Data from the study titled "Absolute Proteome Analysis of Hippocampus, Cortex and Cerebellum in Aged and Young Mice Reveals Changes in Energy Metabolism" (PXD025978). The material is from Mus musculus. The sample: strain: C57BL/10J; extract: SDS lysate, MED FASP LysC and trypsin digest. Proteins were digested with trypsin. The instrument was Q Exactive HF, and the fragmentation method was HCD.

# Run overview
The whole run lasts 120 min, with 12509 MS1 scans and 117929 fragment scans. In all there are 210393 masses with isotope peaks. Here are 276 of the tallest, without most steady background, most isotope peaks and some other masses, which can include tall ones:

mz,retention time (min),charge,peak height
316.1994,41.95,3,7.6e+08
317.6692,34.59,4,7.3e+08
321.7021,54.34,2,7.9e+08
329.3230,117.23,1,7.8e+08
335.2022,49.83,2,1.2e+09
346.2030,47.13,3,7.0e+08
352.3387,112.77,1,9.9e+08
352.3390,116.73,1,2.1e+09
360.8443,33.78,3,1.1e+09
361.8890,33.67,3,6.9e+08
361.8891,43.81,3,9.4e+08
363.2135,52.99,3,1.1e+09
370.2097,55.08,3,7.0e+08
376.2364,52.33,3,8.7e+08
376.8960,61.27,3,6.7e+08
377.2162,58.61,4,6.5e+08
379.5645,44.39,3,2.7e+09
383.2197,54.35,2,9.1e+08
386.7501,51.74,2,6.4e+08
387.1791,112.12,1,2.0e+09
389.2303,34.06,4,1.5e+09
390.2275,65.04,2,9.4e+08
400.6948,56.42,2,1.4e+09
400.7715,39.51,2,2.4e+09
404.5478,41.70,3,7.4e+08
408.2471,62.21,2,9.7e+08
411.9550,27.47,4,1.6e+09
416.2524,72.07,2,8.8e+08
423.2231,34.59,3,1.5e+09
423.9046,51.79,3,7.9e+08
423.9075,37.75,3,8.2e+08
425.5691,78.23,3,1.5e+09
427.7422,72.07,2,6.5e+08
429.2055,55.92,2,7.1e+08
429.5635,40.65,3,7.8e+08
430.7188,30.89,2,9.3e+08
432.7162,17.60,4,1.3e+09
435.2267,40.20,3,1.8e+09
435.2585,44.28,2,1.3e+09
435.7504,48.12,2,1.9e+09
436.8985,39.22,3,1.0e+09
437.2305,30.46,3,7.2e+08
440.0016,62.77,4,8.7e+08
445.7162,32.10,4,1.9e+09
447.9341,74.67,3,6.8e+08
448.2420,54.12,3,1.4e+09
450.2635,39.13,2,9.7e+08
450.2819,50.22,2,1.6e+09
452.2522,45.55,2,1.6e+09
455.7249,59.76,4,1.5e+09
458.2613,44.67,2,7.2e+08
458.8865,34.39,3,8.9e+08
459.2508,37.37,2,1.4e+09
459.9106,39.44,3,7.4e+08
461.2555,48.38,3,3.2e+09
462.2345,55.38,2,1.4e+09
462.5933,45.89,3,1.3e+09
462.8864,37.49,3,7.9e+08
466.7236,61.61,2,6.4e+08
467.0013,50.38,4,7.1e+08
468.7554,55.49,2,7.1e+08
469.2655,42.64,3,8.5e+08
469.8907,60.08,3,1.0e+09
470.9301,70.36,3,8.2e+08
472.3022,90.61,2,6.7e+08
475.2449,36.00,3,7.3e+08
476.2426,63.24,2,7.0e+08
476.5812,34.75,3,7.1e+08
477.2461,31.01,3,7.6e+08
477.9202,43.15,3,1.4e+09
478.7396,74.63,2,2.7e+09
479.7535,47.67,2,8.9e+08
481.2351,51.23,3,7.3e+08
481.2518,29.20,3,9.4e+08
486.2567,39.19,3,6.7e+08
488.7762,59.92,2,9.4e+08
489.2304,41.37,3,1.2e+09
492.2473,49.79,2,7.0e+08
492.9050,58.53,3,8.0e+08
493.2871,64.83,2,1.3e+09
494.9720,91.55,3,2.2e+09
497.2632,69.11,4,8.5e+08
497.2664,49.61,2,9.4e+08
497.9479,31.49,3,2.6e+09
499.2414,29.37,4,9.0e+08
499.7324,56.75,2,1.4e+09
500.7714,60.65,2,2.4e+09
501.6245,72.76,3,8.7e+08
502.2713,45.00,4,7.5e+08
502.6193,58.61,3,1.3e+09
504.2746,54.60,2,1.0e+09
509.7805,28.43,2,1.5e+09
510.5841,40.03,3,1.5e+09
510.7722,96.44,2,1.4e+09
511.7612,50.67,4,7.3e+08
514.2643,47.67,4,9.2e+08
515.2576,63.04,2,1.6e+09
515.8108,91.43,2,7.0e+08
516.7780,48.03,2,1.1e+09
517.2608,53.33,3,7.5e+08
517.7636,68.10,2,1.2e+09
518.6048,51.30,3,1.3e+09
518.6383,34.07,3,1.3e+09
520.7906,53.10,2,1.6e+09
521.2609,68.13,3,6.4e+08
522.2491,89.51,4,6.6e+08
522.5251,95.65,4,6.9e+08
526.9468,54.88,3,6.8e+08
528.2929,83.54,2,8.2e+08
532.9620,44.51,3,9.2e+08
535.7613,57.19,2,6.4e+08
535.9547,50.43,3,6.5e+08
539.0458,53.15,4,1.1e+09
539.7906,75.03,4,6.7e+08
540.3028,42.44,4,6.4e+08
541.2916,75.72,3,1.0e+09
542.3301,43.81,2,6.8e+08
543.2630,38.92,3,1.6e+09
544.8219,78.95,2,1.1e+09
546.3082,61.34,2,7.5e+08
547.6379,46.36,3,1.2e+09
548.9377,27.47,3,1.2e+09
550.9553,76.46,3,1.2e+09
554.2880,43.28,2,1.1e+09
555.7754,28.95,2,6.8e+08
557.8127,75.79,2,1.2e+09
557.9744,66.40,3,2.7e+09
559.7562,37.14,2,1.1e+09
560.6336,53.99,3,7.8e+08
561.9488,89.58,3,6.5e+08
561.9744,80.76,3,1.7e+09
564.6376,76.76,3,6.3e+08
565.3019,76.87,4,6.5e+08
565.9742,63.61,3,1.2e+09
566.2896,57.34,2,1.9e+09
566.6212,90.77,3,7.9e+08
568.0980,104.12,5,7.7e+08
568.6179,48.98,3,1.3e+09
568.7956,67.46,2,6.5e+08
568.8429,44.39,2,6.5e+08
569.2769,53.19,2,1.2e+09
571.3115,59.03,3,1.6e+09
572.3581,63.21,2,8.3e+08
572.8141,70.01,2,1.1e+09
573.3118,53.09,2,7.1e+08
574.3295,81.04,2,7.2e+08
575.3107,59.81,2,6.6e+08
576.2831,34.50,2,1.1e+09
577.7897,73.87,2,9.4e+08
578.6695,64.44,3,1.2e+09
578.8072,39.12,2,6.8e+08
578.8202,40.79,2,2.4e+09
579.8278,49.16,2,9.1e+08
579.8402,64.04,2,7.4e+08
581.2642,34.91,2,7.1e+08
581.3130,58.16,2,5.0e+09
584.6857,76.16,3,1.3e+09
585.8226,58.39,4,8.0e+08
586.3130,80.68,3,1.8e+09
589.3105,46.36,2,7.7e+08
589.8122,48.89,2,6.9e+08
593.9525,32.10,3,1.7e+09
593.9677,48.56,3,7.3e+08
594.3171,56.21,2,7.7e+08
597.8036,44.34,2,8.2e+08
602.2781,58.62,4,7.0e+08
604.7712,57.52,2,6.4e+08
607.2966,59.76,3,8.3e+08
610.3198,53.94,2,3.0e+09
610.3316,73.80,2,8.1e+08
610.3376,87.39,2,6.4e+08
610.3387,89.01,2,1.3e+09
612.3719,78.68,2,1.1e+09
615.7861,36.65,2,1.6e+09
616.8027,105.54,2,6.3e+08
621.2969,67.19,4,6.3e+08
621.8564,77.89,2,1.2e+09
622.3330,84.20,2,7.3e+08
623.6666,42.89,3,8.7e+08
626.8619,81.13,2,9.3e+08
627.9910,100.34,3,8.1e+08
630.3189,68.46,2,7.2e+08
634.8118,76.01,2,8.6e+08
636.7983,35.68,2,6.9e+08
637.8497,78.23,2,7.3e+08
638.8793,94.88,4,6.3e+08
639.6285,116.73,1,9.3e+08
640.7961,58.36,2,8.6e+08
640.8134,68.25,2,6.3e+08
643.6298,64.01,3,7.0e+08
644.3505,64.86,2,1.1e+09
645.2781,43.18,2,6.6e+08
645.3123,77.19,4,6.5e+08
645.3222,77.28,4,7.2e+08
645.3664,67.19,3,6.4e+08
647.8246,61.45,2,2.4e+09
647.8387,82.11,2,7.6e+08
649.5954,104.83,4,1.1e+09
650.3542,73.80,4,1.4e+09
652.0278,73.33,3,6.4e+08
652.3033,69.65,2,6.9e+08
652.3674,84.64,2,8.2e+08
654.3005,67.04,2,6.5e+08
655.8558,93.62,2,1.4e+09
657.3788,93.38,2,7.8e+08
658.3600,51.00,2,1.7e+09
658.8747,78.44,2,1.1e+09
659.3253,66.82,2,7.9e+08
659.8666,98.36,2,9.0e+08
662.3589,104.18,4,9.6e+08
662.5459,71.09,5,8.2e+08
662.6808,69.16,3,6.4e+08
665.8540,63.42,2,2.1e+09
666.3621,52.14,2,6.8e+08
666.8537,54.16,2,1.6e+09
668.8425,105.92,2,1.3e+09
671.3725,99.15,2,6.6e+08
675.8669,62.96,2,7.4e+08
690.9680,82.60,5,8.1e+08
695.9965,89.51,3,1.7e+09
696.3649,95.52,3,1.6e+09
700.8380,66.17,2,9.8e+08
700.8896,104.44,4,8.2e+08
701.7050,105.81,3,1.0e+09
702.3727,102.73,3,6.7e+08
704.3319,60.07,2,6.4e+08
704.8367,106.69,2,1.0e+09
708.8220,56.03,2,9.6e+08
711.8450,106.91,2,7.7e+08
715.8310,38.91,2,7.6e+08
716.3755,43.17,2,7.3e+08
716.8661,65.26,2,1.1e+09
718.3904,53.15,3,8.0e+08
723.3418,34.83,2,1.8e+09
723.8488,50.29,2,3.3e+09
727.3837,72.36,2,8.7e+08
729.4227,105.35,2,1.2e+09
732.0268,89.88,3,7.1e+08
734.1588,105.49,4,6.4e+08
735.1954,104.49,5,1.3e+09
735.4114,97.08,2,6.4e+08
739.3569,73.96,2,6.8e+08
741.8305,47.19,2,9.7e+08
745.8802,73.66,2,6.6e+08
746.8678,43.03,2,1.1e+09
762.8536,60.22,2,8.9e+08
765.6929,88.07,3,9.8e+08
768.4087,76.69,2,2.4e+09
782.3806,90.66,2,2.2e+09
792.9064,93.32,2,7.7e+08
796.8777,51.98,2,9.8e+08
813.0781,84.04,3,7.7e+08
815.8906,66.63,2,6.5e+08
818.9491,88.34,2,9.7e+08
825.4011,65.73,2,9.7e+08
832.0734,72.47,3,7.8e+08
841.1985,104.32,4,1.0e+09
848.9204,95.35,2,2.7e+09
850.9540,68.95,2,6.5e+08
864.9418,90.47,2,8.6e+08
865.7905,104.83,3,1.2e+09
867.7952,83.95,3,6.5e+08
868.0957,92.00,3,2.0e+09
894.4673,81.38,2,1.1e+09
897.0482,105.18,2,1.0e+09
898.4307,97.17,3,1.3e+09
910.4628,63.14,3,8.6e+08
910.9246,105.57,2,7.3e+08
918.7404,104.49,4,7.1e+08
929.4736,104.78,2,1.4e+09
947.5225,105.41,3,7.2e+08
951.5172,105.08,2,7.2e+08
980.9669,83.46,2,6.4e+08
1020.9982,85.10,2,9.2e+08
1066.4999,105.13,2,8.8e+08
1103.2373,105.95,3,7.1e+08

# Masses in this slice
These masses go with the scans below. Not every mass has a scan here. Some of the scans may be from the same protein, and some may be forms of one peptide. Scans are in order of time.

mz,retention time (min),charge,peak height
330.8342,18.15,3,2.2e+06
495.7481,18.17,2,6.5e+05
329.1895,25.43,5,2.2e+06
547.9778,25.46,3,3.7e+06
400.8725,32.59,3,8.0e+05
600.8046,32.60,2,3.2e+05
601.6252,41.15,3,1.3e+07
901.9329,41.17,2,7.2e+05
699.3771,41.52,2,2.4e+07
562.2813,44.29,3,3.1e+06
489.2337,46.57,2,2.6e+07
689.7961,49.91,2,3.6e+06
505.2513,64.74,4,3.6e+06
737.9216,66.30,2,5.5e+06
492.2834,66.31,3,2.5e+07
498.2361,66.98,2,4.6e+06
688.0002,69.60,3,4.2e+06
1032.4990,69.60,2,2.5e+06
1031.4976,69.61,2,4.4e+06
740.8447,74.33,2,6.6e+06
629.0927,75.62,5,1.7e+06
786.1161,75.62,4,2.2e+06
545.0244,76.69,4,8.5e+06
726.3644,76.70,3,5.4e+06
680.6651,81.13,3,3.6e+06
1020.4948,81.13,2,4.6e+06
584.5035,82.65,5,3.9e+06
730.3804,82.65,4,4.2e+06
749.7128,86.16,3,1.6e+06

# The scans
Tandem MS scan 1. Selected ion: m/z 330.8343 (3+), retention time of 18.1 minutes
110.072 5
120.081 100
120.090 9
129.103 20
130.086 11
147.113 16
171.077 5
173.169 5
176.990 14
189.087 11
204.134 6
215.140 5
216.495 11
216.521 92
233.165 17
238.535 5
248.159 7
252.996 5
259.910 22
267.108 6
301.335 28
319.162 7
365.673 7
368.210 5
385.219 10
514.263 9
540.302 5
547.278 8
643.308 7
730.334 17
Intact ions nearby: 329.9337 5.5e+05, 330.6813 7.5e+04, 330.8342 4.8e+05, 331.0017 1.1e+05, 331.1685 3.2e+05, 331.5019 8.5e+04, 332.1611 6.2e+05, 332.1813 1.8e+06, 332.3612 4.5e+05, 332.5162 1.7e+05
Ions assigned: y1 (147.113); y2 (248.159); y3 (385.219); y4 (514.263); y5 (643.308); y6 (730.334); y6²⁺ (365.673); y1-H2O (129.103); y1-NH3 (130.086); a2 (233.165); internal-EH (267.108); H immonium (110.072); F immonium (120.081)
Candidates:
1) FLSEEHTK (high, 99%)

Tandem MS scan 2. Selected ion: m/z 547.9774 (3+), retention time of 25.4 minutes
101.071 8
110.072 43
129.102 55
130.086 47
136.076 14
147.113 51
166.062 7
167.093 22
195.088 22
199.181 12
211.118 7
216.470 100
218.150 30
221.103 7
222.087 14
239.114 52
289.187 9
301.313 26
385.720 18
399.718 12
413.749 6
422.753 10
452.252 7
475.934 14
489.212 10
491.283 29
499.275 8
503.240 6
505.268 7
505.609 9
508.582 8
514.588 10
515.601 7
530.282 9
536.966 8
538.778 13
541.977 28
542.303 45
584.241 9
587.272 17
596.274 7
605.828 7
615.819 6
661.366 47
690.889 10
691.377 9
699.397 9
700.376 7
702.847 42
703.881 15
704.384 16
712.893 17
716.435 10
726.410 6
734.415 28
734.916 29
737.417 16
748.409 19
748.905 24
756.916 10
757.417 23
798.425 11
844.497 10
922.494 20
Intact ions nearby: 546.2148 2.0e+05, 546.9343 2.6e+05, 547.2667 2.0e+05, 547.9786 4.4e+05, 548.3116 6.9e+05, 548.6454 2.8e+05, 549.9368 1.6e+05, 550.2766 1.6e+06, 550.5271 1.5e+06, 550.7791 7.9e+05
Ions assigned: y1 (147.113); y2 (218.150); y6 (716.435); y7 (844.497); y7²⁺ (422.753); y8²⁺ (491.283); b5 (661.366); b6 (798.425); b6²⁺ (399.718); b9²⁺ (605.828); b11²⁺ (712.893); b12²⁺ (748.409); y1-H2O (129.102); y1-NH3 (130.086); y7-H2O²⁺ (413.749); b11-H2O²⁺ (703.881); b11-NH3²⁺ (704.384); a2 (199.181); prec-H2O³⁺ (541.977); prec-NH3³⁺ (542.303); Q immonium (101.071); H immonium (110.072); Y immonium (136.076); b12²⁺ 13C (748.905)
Candidates:
1) LLRYDHQQRLTAK (high, 99%)

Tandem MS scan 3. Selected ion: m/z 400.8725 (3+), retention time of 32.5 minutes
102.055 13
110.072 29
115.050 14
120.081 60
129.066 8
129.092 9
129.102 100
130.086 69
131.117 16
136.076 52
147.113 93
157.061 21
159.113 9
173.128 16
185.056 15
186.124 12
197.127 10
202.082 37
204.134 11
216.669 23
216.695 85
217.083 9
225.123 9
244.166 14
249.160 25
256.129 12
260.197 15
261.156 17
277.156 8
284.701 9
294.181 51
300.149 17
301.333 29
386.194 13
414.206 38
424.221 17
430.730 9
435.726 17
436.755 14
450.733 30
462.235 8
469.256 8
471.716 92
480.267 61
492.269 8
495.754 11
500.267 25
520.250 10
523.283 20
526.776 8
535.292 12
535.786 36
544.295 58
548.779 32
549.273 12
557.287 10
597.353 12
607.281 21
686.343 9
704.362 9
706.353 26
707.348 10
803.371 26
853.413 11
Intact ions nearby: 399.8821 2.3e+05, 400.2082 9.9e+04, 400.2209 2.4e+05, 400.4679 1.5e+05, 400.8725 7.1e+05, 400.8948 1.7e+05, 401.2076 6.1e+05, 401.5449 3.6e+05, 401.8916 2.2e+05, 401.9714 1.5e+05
Ions assigned: y1 (147.113); y2 (294.181); y7²⁺ (450.733); y8²⁺ (500.267); y9²⁺ (557.287); b2 (202.082); b6 (707.348); y1-H2O (129.102); y1-NH3 (130.086); y2-NH3 (277.156); y9-NH3²⁺ (548.779); b2-NH3 (185.056); internal-RYAE (520.250); E immonium (102.055); F immonium (120.081); Y immonium (136.076)
Candidates:
1) SNVSRYAEFK (fairly high, 95%)

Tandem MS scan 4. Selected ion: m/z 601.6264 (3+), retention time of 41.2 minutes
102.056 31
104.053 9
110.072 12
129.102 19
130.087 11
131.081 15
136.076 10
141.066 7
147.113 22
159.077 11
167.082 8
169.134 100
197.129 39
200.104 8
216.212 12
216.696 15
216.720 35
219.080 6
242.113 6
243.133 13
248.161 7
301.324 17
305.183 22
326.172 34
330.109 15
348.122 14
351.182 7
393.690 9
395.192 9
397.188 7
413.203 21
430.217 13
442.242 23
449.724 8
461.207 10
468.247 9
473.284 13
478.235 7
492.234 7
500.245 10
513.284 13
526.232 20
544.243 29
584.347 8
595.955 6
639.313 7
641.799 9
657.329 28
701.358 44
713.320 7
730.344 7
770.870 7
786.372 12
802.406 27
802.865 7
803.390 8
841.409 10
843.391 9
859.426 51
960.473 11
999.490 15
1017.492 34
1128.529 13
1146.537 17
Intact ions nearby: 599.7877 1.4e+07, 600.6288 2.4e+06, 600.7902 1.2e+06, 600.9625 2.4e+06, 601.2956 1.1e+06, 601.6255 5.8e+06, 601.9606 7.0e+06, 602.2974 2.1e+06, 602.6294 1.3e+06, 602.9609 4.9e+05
Ions assigned: y1 (147.113); y2 (248.161); y3 (305.183); y4 (442.242); y5 (513.284); y7 (701.358); y7²⁺ (351.182); y8 (802.406); y9 (859.426); y9²⁺ (430.217); y10 (960.473); y11 (1017.492); y12 (1146.537); b2 (197.129); b3 (326.172); b4 (413.203); b5 (544.243); b6 (657.329); b7 (786.372); b8 (843.391); y1-H2O (129.102); y1-NH3 (130.087); y9-H2O (841.409); y11-H2O (999.490); y11-H2O²⁺ (500.245); y12-H2O (1128.529); y15-H2O²⁺ (730.344); b4-H2O (395.192); b5-H2O (526.232); b6-H2O (639.313); a2 (169.134); prec-NH3³⁺ (595.955); internal-GT-CO (131.081); internal-GT-H2O (141.066); internal-GT (159.077); internal-SM (219.080); internal-LE (243.133); internal-ESM (348.122); internal-ESML (461.207); E immonium (102.056); M immonium (104.053); H immonium (110.072)
Candidates:
1) PVESMLEGTGTTSAHGTK (high, 99%)

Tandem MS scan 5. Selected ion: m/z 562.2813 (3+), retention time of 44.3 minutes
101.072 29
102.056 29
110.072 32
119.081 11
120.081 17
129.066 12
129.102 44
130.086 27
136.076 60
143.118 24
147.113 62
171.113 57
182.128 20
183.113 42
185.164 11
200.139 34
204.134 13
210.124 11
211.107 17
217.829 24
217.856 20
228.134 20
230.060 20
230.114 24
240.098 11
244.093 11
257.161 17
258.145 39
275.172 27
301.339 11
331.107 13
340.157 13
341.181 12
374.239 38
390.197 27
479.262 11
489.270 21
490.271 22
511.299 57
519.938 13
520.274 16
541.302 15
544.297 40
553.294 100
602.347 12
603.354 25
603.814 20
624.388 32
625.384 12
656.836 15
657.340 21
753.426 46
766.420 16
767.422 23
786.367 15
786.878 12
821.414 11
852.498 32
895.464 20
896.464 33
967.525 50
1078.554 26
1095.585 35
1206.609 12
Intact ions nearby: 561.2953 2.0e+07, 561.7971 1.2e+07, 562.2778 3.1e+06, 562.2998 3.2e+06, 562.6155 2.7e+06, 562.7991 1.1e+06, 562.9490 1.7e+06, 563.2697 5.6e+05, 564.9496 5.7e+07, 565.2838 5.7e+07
Ions assigned: y1 (147.113); y2 (275.172); y3 (374.239); y4 (511.299); y5 (624.388); y6 (753.426); y7 (852.498); y8 (967.525); y9 (1095.585); y14²⁺ (786.367); b2 (171.113); b3 (258.145); y1-H2O (129.102); y1-NH3 (130.086); y2-H2O (257.161); y9-NH3 (1078.554); y10-NH3 (1206.609); y10-NH3²⁺ (603.814); a2 (143.118); internal-VELH (479.262); Q immonium (101.072); E immonium (102.056); H immonium (110.072)
Candidates:
1) IGSCTQQDVELHVQK (high, 99%)

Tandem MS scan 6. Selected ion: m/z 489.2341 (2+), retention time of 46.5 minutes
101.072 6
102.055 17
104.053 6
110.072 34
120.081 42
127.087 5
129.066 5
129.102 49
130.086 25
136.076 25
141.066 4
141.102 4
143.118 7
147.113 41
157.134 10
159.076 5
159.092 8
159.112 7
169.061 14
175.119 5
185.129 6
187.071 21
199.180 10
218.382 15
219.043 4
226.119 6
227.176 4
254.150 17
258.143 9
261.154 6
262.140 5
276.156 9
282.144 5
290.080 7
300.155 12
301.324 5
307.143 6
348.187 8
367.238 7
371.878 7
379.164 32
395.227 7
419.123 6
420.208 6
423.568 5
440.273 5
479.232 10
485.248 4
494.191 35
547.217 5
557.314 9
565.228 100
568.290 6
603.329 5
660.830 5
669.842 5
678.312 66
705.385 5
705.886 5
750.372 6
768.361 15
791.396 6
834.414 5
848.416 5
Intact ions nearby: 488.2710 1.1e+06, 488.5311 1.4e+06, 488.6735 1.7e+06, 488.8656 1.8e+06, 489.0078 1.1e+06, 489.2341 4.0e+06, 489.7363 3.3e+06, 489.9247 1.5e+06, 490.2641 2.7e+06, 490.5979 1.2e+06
Ions assigned: y1 (147.113); y2 (276.156); y3 (379.164); y4 (494.191); y5 (565.228); y6 (678.312); y7 (791.396); y8 (848.416); b2 (187.071); b3 (300.155); y1-H2O (129.102); y1-NH3 (130.086); y2-H2O (258.143); y5-H2O (547.217); b2-H2O (169.061); b3-H2O (282.144); b4-H2O (395.227); a1 (102.055); a2 (159.076); internal-LA-CO (157.134); internal-LA (185.129); internal-IL-CO (199.180); internal-DC (219.043); internal-IL (227.176); internal-ADC (290.080); internal-ADCE (419.123)
Candidates:
1) EGILADCEK (high, 99%)

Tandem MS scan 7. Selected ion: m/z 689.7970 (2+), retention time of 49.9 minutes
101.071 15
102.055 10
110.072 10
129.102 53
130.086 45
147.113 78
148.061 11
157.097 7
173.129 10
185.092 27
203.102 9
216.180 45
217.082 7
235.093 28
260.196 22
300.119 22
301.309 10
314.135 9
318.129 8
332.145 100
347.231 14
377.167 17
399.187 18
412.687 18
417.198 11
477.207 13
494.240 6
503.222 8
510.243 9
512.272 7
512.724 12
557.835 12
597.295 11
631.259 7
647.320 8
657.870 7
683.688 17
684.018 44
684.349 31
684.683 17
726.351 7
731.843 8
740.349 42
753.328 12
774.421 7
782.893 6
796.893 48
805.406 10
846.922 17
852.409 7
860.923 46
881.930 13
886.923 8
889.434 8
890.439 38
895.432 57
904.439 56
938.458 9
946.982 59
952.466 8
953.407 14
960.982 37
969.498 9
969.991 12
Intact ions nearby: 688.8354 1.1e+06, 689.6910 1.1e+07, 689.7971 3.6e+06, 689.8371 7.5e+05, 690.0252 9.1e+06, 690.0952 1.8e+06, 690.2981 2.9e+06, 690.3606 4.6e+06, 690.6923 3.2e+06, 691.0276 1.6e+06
Ions assigned: y1 (148.061); y2 (235.093); y3 (332.145); b2 (217.082); b3 (318.129); b4 (417.198); y3-H2O (314.135); b3-H2O (300.119); b4-H2O (399.187); b5-H2O (512.272); a1 (102.055)
Candidates:
1) ESTVLGDSEEPSE (high, 99%)
Looks chimeric with: RSHENEAEALRGEIQSLK, charge 3, m/z 689.69; its peaks: y1 (147.113); y2 (260.196); y3 (347.231); b4 (510.243); b6 (753.328); b8 (953.407)

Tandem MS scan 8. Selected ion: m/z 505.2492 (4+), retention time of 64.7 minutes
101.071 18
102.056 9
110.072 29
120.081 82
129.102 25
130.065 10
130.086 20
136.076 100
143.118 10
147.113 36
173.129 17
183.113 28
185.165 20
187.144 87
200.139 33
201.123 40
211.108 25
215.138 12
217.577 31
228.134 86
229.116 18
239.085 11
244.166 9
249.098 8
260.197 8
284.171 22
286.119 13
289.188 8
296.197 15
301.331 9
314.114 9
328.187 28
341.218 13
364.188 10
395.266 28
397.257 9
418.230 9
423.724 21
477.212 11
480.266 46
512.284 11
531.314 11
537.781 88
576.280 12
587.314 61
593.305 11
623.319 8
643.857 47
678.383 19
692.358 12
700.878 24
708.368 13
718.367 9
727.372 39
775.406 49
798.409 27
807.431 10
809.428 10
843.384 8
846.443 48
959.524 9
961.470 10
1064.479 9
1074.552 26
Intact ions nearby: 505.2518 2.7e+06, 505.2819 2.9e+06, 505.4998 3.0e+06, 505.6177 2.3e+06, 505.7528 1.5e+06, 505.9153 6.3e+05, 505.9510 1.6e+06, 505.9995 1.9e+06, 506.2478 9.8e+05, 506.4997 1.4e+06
Ions assigned: y1 (147.113); y2 (284.171); y3 (397.257); y4 (512.284); y6 (727.372); y6²⁺ (364.188); y7 (798.409); y8 (961.470); y9 (1064.479); b2 (215.138); b6 (708.368); b7 (807.431); y1-H2O (129.102); y1-NH3 (130.086); y5-NH3 (623.319); a2 (187.144); internal-VEV (328.187); Q immonium (101.071); E immonium (102.056); H immonium (110.072); F immonium (120.081); Y immonium (136.076)
Candidates:
1) TIQHVEVFCYASQDLHK (high, 99%)

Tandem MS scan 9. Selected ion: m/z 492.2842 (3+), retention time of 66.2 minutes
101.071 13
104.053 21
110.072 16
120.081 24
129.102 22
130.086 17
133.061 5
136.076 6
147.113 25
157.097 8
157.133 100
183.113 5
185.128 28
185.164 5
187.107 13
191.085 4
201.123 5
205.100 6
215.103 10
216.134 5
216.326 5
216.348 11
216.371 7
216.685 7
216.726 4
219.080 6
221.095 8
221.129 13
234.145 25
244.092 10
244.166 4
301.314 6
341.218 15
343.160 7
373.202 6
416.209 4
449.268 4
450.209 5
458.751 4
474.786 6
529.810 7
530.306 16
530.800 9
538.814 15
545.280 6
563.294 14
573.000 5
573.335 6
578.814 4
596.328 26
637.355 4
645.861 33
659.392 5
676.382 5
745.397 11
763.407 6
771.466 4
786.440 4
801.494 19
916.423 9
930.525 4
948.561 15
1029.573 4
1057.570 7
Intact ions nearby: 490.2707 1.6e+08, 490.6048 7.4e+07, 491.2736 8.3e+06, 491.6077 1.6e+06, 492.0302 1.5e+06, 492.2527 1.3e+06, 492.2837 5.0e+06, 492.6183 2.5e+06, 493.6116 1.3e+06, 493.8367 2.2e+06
Ions assigned: y1 (147.113); y2 (234.145); y7 (801.494); y8 (948.561); y8²⁺ (474.786); y9²⁺ (538.814); y10²⁺ (596.328); y11²⁺ (645.861); b2 (185.128); y1-H2O (129.102); y1-NH3 (130.086); y2-H2O (216.134); y9-H2O²⁺ (529.810); y9-NH3²⁺ (530.306); a2 (157.133); internal-IS-H2O (183.113); internal-VD-CO (187.107); internal-IS (201.123); internal-VD (215.103); internal-DQ (244.092); internal-VDQ (343.160); Q immonium (101.071); F immonium (120.081)
Candidates:
1) AIVDQFGQRIISK (high, 99%)

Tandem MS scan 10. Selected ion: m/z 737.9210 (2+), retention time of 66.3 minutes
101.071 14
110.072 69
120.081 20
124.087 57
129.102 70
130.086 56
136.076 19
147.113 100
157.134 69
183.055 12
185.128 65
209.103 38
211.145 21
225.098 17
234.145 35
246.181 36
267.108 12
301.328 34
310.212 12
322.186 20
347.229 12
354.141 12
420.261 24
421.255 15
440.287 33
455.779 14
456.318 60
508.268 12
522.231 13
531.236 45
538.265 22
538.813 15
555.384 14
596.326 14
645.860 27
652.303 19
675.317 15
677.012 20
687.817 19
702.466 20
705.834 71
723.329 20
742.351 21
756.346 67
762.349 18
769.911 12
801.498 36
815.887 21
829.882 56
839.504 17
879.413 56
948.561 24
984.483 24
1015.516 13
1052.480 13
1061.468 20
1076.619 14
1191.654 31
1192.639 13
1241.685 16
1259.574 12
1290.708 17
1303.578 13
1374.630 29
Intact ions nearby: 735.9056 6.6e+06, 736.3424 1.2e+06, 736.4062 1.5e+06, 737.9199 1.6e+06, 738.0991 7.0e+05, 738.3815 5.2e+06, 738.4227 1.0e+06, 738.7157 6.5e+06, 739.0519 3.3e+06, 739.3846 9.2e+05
Same neutral mass as scan 9, at another charge and at about the same time. Shared peaks include that scan's b2, y1, y2, y7, y8, y9²⁺, y10²⁺ and y11²⁺.
Ions assigned: y1 (147.113); y2 (234.145); y3 (347.229); y7 (801.498); y8 (948.561); y9 (1076.619); y9²⁺ (538.813); y10 (1191.654); y10²⁺ (596.326); y11 (1290.708); y11²⁺ (645.860); b2 (185.128); b9²⁺ (508.268); b11 (1241.685); y1-H2O (129.102); y1-NH3 (130.086); a2 (157.134); Q immonium (101.071); F immonium (120.081)
Candidates:
1) AIVDQFGQRIISK (high, 99%)
Looks chimeric with: AISHEHSPSDLEAHFVPLVK, charge 3, m/z 738.38; its peaks: y2 (246.181); y4 (456.318); y5 (555.384); b6 (675.317); b7 (762.349); b10 (1061.468); b13 (1374.630)

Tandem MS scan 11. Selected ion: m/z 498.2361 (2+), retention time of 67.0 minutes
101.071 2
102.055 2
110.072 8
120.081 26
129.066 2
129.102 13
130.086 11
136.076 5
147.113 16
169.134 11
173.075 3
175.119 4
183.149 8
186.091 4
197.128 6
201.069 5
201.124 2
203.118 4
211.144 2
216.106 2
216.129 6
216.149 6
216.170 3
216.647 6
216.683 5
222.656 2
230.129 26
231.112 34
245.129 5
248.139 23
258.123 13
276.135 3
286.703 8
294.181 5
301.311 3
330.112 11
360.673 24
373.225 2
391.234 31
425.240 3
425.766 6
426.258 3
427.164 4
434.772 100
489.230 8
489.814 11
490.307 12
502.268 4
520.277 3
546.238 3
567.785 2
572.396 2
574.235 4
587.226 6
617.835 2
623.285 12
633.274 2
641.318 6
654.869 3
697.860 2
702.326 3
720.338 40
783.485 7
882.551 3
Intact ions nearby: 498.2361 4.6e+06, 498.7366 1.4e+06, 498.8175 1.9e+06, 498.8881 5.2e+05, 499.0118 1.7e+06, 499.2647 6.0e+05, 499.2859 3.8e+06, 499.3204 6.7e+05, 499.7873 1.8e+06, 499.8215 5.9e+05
Ions assigned: y1 (147.113); y2 (294.181); y3 (391.234); y4 (520.277); y5 (623.285); y6 (720.338); y6²⁺ (360.673); b2 (276.135); y1-H2O (129.102); y1-NH3 (130.086); y3-H2O (373.225); y4-H2O (502.268); y6-H2O (702.326); b2-H2O (258.123); b5-H2O (587.226); a1 (101.071); a2 (248.139); prec-H2O²⁺ (489.230); internal-PCE (330.112); internal-PCEP (427.164); internal-PCEPF (574.235); E immonium (102.055); F immonium (120.081)
Candidates:
1) QFPCEPFK (high, 99%)

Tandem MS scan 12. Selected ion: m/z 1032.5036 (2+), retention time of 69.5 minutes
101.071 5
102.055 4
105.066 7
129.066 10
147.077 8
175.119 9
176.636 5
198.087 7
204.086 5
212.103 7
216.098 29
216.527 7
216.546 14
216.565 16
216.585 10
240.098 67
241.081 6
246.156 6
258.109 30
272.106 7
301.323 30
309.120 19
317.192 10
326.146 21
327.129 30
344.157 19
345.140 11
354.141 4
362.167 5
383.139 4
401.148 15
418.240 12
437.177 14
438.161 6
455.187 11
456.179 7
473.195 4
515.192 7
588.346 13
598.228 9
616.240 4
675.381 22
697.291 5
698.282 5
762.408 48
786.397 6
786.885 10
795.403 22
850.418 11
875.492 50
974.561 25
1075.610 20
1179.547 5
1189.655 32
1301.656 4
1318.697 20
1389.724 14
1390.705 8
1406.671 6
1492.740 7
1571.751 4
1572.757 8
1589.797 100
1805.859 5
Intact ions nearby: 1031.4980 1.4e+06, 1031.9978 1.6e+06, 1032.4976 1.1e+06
Ions assigned: y1 (175.119); y2 (246.156); y3 (317.192); y4 (418.240); y6 (588.346); y7 (675.381); y8 (762.408); y9 (875.492); y10 (974.561); y11 (1075.610); y12 (1189.655); y13 (1318.697); y14 (1389.724); y15 (1492.740); y16 (1589.797); y16²⁺ (795.403); b2 (258.109); b3 (345.140); b4 (473.195); y13-NH3 (1301.656); y16-NH3 (1572.757); y16-H2O²⁺ (786.397); y16-NH3²⁺ (786.885); y17-H2O²⁺ (850.418); b2-H2O (240.098); b2-NH3 (241.081); b3-H2O (327.129); b4-H2O (455.187); a1 (102.055); internal-QS-H2O (198.087); internal-QS (216.098); internal-PCA (272.106); internal-QSQ-H2O (326.146); internal-QSQ (344.157); internal-PCAE (401.148); internal-PCAEN (515.192); internal-PCAENT (616.240); Q immonium (101.071)
Candidates:
1) EQSQPCAENTVLSSGLTAAR picked at isotope +2 (high, 99%)

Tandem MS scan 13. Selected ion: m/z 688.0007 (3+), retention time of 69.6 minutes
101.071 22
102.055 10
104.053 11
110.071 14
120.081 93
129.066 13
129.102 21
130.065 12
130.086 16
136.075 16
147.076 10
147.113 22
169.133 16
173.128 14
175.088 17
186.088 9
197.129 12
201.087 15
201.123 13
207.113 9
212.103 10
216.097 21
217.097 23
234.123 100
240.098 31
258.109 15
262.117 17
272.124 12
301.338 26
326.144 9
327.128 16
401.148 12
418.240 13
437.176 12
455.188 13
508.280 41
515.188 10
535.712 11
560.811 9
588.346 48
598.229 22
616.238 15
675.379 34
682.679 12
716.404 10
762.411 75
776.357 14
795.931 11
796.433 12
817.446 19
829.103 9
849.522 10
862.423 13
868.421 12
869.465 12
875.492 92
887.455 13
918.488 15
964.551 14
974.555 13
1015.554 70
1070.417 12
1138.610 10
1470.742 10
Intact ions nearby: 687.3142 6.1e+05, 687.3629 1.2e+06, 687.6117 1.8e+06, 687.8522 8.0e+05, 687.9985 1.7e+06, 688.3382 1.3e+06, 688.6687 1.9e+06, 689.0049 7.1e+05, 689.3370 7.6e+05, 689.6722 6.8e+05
Ions assigned: y4 (418.240); y6 (588.346); y7 (675.379); y8 (762.411); y9 (875.492); y10 (974.555); b2 (258.109); b2-H2O (240.098); b3-H2O (327.128); b4-H2O (455.188); b10-H2O (1070.417); a1 (102.055); internal-PCAE (401.148); internal-PCAEN (515.188); internal-PCAENT (616.238); Q immonium (101.071)
Candidates:
1) EQSQPCAENTVLSSGLTAAR (fairly high, 90%)

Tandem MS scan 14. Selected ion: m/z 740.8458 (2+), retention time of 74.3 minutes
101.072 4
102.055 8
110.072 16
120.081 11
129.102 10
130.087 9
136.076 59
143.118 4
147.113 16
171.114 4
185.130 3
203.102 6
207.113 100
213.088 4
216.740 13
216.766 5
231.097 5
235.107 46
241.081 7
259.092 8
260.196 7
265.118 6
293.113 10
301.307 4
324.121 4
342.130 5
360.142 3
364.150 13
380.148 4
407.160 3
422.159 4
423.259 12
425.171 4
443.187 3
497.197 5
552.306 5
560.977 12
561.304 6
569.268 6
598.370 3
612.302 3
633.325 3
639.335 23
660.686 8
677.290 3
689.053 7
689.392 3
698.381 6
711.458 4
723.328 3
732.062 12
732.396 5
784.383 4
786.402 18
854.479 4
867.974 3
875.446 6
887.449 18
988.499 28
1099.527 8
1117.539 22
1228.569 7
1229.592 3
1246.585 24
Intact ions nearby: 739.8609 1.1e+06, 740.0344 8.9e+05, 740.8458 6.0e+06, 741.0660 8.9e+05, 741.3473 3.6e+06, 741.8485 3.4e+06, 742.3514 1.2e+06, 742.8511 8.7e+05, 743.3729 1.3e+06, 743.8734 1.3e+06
Ions assigned: y1 (147.113); y2 (260.196); y3 (423.259); y4 (552.306); y5 (639.335); y6 (786.402); y7 (887.449); y8 (988.499); y9 (1117.539); y10 (1246.585); b2 (235.107); b3 (364.150); y1-H2O (129.102); y1-NH3 (130.087); y9-H2O (1099.527); y10-H2O (1228.569); a2 (207.113); internal-TT (203.102); internal-ET-H2O (213.088); internal-ET (231.097); internal-EE-H2O (241.081); internal-EE (259.092); internal-YE-CO (265.118); internal-YE (293.113); internal-EET-H2O (342.130); internal-EET (360.142); internal-SEY (380.148); E immonium (102.055); F immonium (120.081); Y immonium (136.076)
Candidates:
1) AYEETTFSEYLK (high, 99%)

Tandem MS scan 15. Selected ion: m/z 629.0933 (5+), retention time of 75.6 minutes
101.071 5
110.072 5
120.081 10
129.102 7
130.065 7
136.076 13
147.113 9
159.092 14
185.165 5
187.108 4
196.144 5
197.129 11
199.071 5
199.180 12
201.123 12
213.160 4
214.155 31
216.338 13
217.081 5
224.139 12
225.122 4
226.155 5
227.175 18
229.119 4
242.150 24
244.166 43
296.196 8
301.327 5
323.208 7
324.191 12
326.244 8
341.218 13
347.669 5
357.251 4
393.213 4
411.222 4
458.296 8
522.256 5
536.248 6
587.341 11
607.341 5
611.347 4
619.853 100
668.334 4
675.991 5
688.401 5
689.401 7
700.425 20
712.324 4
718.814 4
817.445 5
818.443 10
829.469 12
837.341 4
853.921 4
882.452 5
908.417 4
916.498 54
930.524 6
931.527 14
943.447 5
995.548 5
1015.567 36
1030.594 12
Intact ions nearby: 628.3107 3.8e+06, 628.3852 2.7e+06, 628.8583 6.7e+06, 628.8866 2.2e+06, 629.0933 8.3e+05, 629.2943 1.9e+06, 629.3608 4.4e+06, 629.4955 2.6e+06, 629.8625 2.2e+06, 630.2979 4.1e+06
Ions assigned: y1 (147.113); y11²⁺ (668.334); b4 (536.248); b6 (837.341); b11²⁺ (718.814); y1-H2O (129.102); Q immonium (101.071); H immonium (110.072); Y immonium (136.076); W immonium (159.092)
Candidates:
1) SREYWDYEAHVPSWGNQDDYQLVRK (low, 60%)
Looks chimeric with: QLVSELETLPK, charge 2, m/z 628.86; its peaks: b2 (242.150); y2 (244.166); b3 (341.218); y3 (357.251); y4 (458.296); y5 (587.341); y6 (700.425); y7 (829.469); y8 (916.498); y9 (1015.567)

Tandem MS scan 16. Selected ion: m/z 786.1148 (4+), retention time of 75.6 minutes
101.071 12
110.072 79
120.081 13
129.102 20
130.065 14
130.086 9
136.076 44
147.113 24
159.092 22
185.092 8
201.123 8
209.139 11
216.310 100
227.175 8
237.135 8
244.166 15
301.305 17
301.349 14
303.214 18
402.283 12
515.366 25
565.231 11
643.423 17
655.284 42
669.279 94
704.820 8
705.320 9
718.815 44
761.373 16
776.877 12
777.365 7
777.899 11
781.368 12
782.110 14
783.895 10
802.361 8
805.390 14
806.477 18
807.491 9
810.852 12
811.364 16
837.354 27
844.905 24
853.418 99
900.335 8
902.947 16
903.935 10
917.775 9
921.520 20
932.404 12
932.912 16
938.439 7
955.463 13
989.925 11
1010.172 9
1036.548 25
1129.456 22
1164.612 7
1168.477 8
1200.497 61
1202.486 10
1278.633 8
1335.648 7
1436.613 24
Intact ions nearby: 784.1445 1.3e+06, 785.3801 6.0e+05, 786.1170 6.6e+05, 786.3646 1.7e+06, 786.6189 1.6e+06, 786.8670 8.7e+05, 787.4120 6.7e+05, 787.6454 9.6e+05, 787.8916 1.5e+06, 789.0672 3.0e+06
Ions assigned: y1 (147.113); y2 (303.214); y3 (402.283); y4 (515.366); y5 (643.423); y6 (806.477); y7 (921.520); y8 (1036.548); y9 (1164.612); y10 (1278.633); y11 (1335.648); y12²⁺ (761.373); y14²⁺ (853.418); y15²⁺ (902.947); b6 (837.354); b8 (1129.456); b8²⁺ (565.231); b9 (1200.497); b10²⁺ (669.279); b11 (1436.613); b11²⁺ (718.815); b13²⁺ (810.852); b15²⁺ (932.404); b19²⁺ (1168.477); y1-H2O (129.102); y1-NH3 (130.086); y14-NH3²⁺ (844.905); internal-PS (185.092); internal-HV-CO (209.139); internal-HV (237.135); Q immonium (101.071); H immonium (110.072); Y immonium (136.076); W immonium (159.092); b15²⁺ 13C (932.912)
Candidates:
1) SREYWDYEAHVPSWGNQDDYQLVRK (high, 99%)

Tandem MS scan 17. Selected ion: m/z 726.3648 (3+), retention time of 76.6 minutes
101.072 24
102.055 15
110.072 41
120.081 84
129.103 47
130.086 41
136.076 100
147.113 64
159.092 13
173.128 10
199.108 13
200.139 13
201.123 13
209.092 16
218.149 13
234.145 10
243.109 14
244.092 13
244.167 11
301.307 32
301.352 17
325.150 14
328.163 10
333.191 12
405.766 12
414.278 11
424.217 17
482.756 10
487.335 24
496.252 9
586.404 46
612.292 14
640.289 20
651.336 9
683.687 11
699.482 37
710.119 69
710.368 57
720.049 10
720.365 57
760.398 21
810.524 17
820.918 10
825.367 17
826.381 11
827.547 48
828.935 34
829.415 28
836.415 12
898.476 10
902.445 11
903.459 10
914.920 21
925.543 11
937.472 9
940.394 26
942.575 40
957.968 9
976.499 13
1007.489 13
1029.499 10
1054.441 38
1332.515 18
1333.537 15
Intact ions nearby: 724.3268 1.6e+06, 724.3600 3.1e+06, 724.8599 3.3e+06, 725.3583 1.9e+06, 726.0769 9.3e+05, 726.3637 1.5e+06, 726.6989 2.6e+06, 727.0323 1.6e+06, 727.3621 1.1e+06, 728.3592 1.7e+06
Ions assigned: y1 (147.113); y2 (218.149); y4 (487.335); y4²⁺ (244.167); y5 (586.404); y6 (699.482); y7 (827.547); y7²⁺ (414.278); y8 (942.575); y13²⁺ (760.398); y14²⁺ (828.935); y1-H2O (129.103); y1-NH3 (130.086); y2-H2O (200.139); y2-NH3 (201.123); y7-NH3 (810.524); y7-NH3²⁺ (405.766); y8-NH3 (925.543); b2-H2O (209.092); b5-H2O (640.289); b7-H2O (825.367); b8-H2O (940.394); b9-H2O (1054.441); b11-H2O (1332.515); b15-H2O²⁺ (914.920); b17-NH3²⁺ (1007.489); a1 (102.055); a2 (199.108); prec-H2O³⁺ (720.365); internal-QD (244.092); Q immonium (101.072); H immonium (110.072); F immonium (120.081); Y immonium (136.076)
Candidates:
1) EPFFHGQDNYDQLVRIAK (high, 99%)

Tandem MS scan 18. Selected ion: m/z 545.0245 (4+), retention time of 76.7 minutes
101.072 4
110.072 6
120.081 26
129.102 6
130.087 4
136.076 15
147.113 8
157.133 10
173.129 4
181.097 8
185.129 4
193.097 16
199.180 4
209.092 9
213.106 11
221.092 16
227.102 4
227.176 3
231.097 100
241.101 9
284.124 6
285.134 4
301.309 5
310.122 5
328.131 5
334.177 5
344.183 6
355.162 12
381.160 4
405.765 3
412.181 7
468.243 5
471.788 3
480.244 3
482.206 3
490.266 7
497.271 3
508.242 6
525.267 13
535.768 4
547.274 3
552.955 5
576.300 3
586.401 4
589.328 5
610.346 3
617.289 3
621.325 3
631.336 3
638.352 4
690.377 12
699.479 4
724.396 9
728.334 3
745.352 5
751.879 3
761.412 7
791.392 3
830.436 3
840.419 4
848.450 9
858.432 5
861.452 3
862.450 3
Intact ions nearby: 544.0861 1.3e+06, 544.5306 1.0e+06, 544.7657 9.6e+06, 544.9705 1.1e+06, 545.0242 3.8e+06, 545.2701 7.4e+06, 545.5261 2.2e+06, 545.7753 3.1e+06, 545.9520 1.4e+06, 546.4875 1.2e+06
The same neutral mass as scan 17, at another charge and at about the same time. Shared peaks include that scan's y1, y5 and y6.
Ions assigned: y1 (147.113); y5 (586.401); y6 (699.479); y8²⁺ (471.788); y10²⁺ (610.346); y14³⁺ (552.955); b2 (227.102); y1-H2O (129.102); y1-NH3 (130.087); y7-NH3²⁺ (405.765); y13-NH3²⁺ (751.879); b2-H2O (209.092); Q immonium (101.072); H immonium (110.072); F immonium (120.081); Y immonium (136.076)
Candidates:
1) EPFFHGQDNYDQLVRIAK (fairly high, 90%)

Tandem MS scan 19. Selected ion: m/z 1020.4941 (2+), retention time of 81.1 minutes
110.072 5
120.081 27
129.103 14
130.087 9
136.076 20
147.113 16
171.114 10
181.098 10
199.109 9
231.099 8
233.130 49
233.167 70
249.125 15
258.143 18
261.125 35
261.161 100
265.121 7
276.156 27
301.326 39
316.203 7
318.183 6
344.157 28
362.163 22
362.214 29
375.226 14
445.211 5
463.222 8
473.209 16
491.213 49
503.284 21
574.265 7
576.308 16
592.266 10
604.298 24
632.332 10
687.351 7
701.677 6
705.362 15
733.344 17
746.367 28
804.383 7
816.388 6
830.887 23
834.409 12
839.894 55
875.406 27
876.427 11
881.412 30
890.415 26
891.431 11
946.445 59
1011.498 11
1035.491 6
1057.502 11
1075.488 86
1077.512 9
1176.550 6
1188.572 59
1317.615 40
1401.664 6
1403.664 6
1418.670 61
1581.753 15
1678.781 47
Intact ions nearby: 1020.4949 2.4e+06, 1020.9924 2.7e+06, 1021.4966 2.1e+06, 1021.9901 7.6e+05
Ions assigned: y1 (147.113); y2 (276.156); y3 (375.226); y4 (503.284); y5 (632.332); y6 (746.367); y7 (875.406); y8 (946.445); y9 (1075.488); y10 (1188.572); y11 (1317.615); y12 (1418.670); y13 (1581.753); y14 (1678.781); y14²⁺ (839.894); y15²⁺ (890.415); b2 (261.161); b3 (362.214); y1-H2O (129.103); y1-NH3 (130.087); y2-H2O (258.143); y12-NH3 (1401.664); y14-H2O²⁺ (830.887); y15-H2O²⁺ (881.412); b6-H2O (705.362); b7-H2O (834.409); a2 (233.167); prec-H2O²⁺ (1011.498); internal-TP-CO (171.114); internal-TP-H2O (181.098); internal-TP (199.109); internal-TE (231.099); internal-PY-CO (233.130); internal-FT (249.125); internal-PY (261.125); internal-YT (265.121); internal-TPYT (463.222); internal-PYTE (491.213); internal-PYTEI (604.298); internal-PYTEIE (733.344); F immonium (120.081); Y immonium (136.076)
Candidates:
1) LFTPYTEIEAENEQVEK (high, 99%)

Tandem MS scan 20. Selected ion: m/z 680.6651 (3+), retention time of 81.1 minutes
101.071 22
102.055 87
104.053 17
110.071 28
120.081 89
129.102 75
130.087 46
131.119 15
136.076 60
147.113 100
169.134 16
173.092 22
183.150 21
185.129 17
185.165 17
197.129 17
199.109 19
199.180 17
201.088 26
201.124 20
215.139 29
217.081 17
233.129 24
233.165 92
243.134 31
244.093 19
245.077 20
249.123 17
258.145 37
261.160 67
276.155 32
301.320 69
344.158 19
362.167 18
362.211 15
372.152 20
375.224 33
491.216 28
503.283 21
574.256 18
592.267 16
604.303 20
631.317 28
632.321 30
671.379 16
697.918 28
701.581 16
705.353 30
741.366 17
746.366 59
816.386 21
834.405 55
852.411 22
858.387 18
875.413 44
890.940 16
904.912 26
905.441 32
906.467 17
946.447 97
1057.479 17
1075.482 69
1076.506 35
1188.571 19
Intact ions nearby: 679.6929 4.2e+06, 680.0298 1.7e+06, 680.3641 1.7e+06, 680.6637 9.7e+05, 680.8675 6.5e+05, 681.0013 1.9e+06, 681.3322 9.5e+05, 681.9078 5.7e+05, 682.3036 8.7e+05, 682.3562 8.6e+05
Same neutral mass as scan 19, in a different charge state and at about the same time. Recurring here: scan 19's y3, y4, y5, y6, y7, y8, y9 and y10.
Ions assigned: y1 (147.113); y2 (276.155); y3 (375.224); y4 (503.283); y5 (632.321); y6 (746.366); y7 (875.413); y8 (946.447); y9 (1075.482); y10 (1188.571); b2 (261.160); b3 (362.211); b7 (852.411); y1-H2O (129.102); y1-NH3 (130.087); y2-H2O (258.145); y7-NH3 (858.387); y9-H2O (1057.479); b5-H2O (604.303); b6-H2O (705.353); b7-H2O (834.405); a2 (233.165); internal-EA-CO (173.092); internal-TP (199.109); internal-EA (201.088); internal-EI-CO (215.139); internal-EI (243.134); internal-EN (244.093); internal-FT (249.123); internal-NEQ (372.152); internal-PYTE (491.216); Q immonium (101.071); E immonium (102.055); F immonium (120.081); Y immonium (136.076)
Candidates:
1) LFTPYTEIEAENEQVEK (high, 99%)

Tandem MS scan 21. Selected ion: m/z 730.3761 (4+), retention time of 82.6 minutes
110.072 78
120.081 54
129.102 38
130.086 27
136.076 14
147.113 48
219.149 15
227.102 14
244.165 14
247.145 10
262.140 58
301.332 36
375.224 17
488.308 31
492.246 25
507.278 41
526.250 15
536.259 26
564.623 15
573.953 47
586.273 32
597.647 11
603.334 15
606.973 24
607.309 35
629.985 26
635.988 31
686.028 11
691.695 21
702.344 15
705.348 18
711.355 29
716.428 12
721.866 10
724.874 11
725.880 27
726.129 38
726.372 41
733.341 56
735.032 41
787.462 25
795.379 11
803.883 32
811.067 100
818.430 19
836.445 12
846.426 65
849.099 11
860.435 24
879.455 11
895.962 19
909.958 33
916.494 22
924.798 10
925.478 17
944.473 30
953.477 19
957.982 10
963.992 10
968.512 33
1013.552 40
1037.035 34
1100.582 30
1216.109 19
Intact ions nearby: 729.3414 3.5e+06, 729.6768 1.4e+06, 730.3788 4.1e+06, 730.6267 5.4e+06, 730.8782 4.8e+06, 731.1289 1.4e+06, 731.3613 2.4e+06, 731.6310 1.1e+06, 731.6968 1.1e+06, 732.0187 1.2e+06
Ions assigned: y1 (147.113); y2 (262.140); y3 (375.224); y4 (488.308); y5 (603.334); y7 (787.462); y8 (916.494); y9 (1013.552); y9²⁺ (507.278); y10 (1100.582); y17²⁺ (968.512); y18²⁺ (1037.035); y18³⁺ (691.695); b4 (586.273); b5 (733.341); b6 (846.426); b7²⁺ (492.246); b12²⁺ (803.883); b12³⁺ (536.259); b13²⁺ (860.435); b13³⁺ (573.953); b14²⁺ (909.958); b14³⁺ (606.973); b15²⁺ (953.477); b15³⁺ (635.988); b17³⁺ (711.355); b18³⁺ (735.032); b20²⁺ (1216.109); b20³⁺ (811.067); b23³⁺ (924.798); y1-H2O (129.102); y1-NH3 (130.086); b15-H2O²⁺ (944.473); a5 (705.348); a6 (818.430); prec-H2O⁴⁺ (725.880); internal-PE (227.102); internal-PEALD (526.250); H immonium (110.072); F immonium (120.081); b14³⁺ 13C (607.309); prec-H2O⁴⁺ 13C (726.129)
Candidates:
1) RWENFIHSENRHLVSPEALDLLDK (high, 99%)

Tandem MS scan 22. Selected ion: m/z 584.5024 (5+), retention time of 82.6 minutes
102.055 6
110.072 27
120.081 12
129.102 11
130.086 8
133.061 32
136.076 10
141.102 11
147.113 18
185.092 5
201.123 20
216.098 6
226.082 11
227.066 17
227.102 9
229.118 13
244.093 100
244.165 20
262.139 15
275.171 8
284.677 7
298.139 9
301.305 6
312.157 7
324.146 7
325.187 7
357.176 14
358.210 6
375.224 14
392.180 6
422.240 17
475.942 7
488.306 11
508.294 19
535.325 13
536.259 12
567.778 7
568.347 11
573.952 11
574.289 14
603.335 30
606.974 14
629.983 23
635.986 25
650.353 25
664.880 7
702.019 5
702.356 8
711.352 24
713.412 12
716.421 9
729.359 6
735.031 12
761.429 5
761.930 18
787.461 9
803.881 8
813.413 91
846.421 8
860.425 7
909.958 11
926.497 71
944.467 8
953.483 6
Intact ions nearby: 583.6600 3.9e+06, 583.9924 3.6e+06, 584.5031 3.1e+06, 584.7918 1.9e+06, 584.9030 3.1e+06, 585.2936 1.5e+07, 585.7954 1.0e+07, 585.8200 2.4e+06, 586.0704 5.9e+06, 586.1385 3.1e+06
The same neutral mass as scan 21, in a different charge state and at about the same time. Shared peaks include that scan's b17³⁺, b18³⁺, y1, y2, y3, y4, y5 and y7.
Ions assigned: y1 (147.113); y2 (262.139); y3 (375.224); y4 (488.306); y5 (603.335); y6 (716.421); y7 (787.461); b6 (846.421); b12²⁺ (803.881); b12³⁺ (536.259); b13²⁺ (860.425); b13³⁺ (573.952); b14²⁺ (909.958); b14³⁺ (606.974); b15²⁺ (953.483); b15³⁺ (635.986); b17³⁺ (711.352); b18³⁺ (735.031); y1-H2O (129.102); y1-NH3 (130.086); b15-H2O²⁺ (944.467); internal-PEA (298.139); E immonium (102.055); H immonium (110.072); F immonium (120.081); b13³⁺ 13C (574.289)
Candidates:
1) RWENFIHSENRHLVSPEALDLLDK (high, 99%)
Looks chimeric with: DQIYDIFQK, charge 2, m/z 585.29; its peaks: b2 (244.093); y2 (275.171); b3 (357.176); y3 (422.240); y4 (535.325); y5 (650.353); y6 (813.413); y7 (926.497)

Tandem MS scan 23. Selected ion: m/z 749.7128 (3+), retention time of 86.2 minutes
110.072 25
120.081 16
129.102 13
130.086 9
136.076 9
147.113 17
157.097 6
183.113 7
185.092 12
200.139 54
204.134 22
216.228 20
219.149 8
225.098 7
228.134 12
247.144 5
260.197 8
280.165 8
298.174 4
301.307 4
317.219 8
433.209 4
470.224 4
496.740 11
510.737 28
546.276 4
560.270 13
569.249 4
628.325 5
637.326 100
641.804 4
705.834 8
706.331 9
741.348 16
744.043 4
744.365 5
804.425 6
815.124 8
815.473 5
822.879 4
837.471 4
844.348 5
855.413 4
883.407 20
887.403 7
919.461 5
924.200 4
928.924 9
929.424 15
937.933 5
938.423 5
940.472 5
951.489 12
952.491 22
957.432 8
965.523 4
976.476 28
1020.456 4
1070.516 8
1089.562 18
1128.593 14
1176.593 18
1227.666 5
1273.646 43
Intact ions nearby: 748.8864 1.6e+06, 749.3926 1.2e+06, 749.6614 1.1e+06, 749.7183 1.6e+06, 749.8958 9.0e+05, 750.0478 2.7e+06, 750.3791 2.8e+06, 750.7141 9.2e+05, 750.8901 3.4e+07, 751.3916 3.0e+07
Ions assigned: y1 (147.113); y2 (204.134); y3 (317.219); y7 (804.425); y8 (919.461); y9 (976.476); y10 (1089.562); y11 (1176.593); y12 (1273.646); y12²⁺ (637.326); y1-H2O (129.102); y1-NH3 (130.086); y12-H2O²⁺ (628.325); internal-LPS-H2O (280.165); internal-LPS (298.174); internal-PSLGD (470.224)
Candidates:
1) ATNTCGAKNLPSLGDNEMLIGK (fairly high, 90%)

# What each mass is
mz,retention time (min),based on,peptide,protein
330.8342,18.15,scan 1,FLSEEHTK,Slc7a14
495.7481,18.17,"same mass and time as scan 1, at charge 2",FLSEEHTK,Slc7a14
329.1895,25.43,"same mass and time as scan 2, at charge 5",LLRYDHQQRLTAK,Csnk2a2
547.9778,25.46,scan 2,LLRYDHQQRLTAK,Csnk2a2
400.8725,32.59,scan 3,SNVSRYAEFK,Chm (or a close relative)
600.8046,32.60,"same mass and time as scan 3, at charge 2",SNVSRYAEFK,Chm (or a close relative)
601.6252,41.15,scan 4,PVESMLEGTGTTSAHGTK,Slc7a14
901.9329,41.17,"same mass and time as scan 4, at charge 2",PVESMLEGTGTTSAHGTK,Slc7a14
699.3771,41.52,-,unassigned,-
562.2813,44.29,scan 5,IGSCTQQDVELHVQK,Dars1
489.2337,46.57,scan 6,EGILADCEK,Slc7a14
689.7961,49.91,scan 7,ESTVLGDSEEPSE,Chm
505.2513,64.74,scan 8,TIQHVEVFCYASQDLHK,Chm
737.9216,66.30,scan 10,AIVDQFGQRIISK,Chm
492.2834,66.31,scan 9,AIVDQFGQRIISK,Chm
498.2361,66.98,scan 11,QFPCEPFK,Dars1
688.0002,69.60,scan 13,EQSQPCAENTVLSSGLTAAR,Csnk2a2
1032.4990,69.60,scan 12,EQSQPCAENTVLSSGLTAAR picked at isotope +2,Csnk2a2
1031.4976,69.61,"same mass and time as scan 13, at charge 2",EQSQPCAENTVLSSGLTAAR,Csnk2a2
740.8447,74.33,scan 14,AYEETTFSEYLK,Chm
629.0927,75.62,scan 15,SREYWDYEAHVPSWGNQDDYQLVRK (uncertain),"Csnk2a2, if the peptide is right"
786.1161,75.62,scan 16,SREYWDYEAHVPSWGNQDDYQLVRK,Csnk2a2
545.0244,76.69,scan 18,EPFFHGQDNYDQLVRIAK,Csnk2a2
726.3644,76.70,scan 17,EPFFHGQDNYDQLVRIAK,Csnk2a2
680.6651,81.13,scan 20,LFTPYTEIEAENEQVEK,Chm
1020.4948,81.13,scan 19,LFTPYTEIEAENEQVEK,Chm
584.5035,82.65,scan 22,RWENFIHSENRHLVSPEALDLLDK,Csnk2a2
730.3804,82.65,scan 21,RWENFIHSENRHLVSPEALDLLDK,Csnk2a2
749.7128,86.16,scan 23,ATNTCGAKNLPSLGDNEMLIGK,Slc7a14

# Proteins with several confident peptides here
- Scans 1, 4, 6 and 23: 4 peptides of Solute carrier family 7 member 14 (Slc7a14, Q8BXR1). These scans cover residues 31-48, 443-450, 453-461 and 477-498 of its 771 residues.
- Scans 2, 12, 13, 16, 17, 18, 21 and 22: 5 peptides of Casein kinase II subunit alpha' (Csnk2a2, O54833). These scans cover residues 21-45, 231-248, 281-317 and 331-350 of its 350 residues. Scan 15 may belong here too.
- Scans 3, 7, 8, 9, 10, 14, 19 and 20: 6 peptides of Rab proteins geranylgeranyltransferase component A 1 (Chm, Q9QXG2). These scans cover residues 94-110, 261-270, 326-337, 430-442, 539-555 and 653-665 of its 665 residues. 1 of the peptides could also come from a close relative.
- Scans 5 and 11: 2 peptides of Aspartate--tRNA ligase, cytoplasmic (Dars1, Q922B2). These scans cover residues 127-141 and 331-338 of its 501 residues.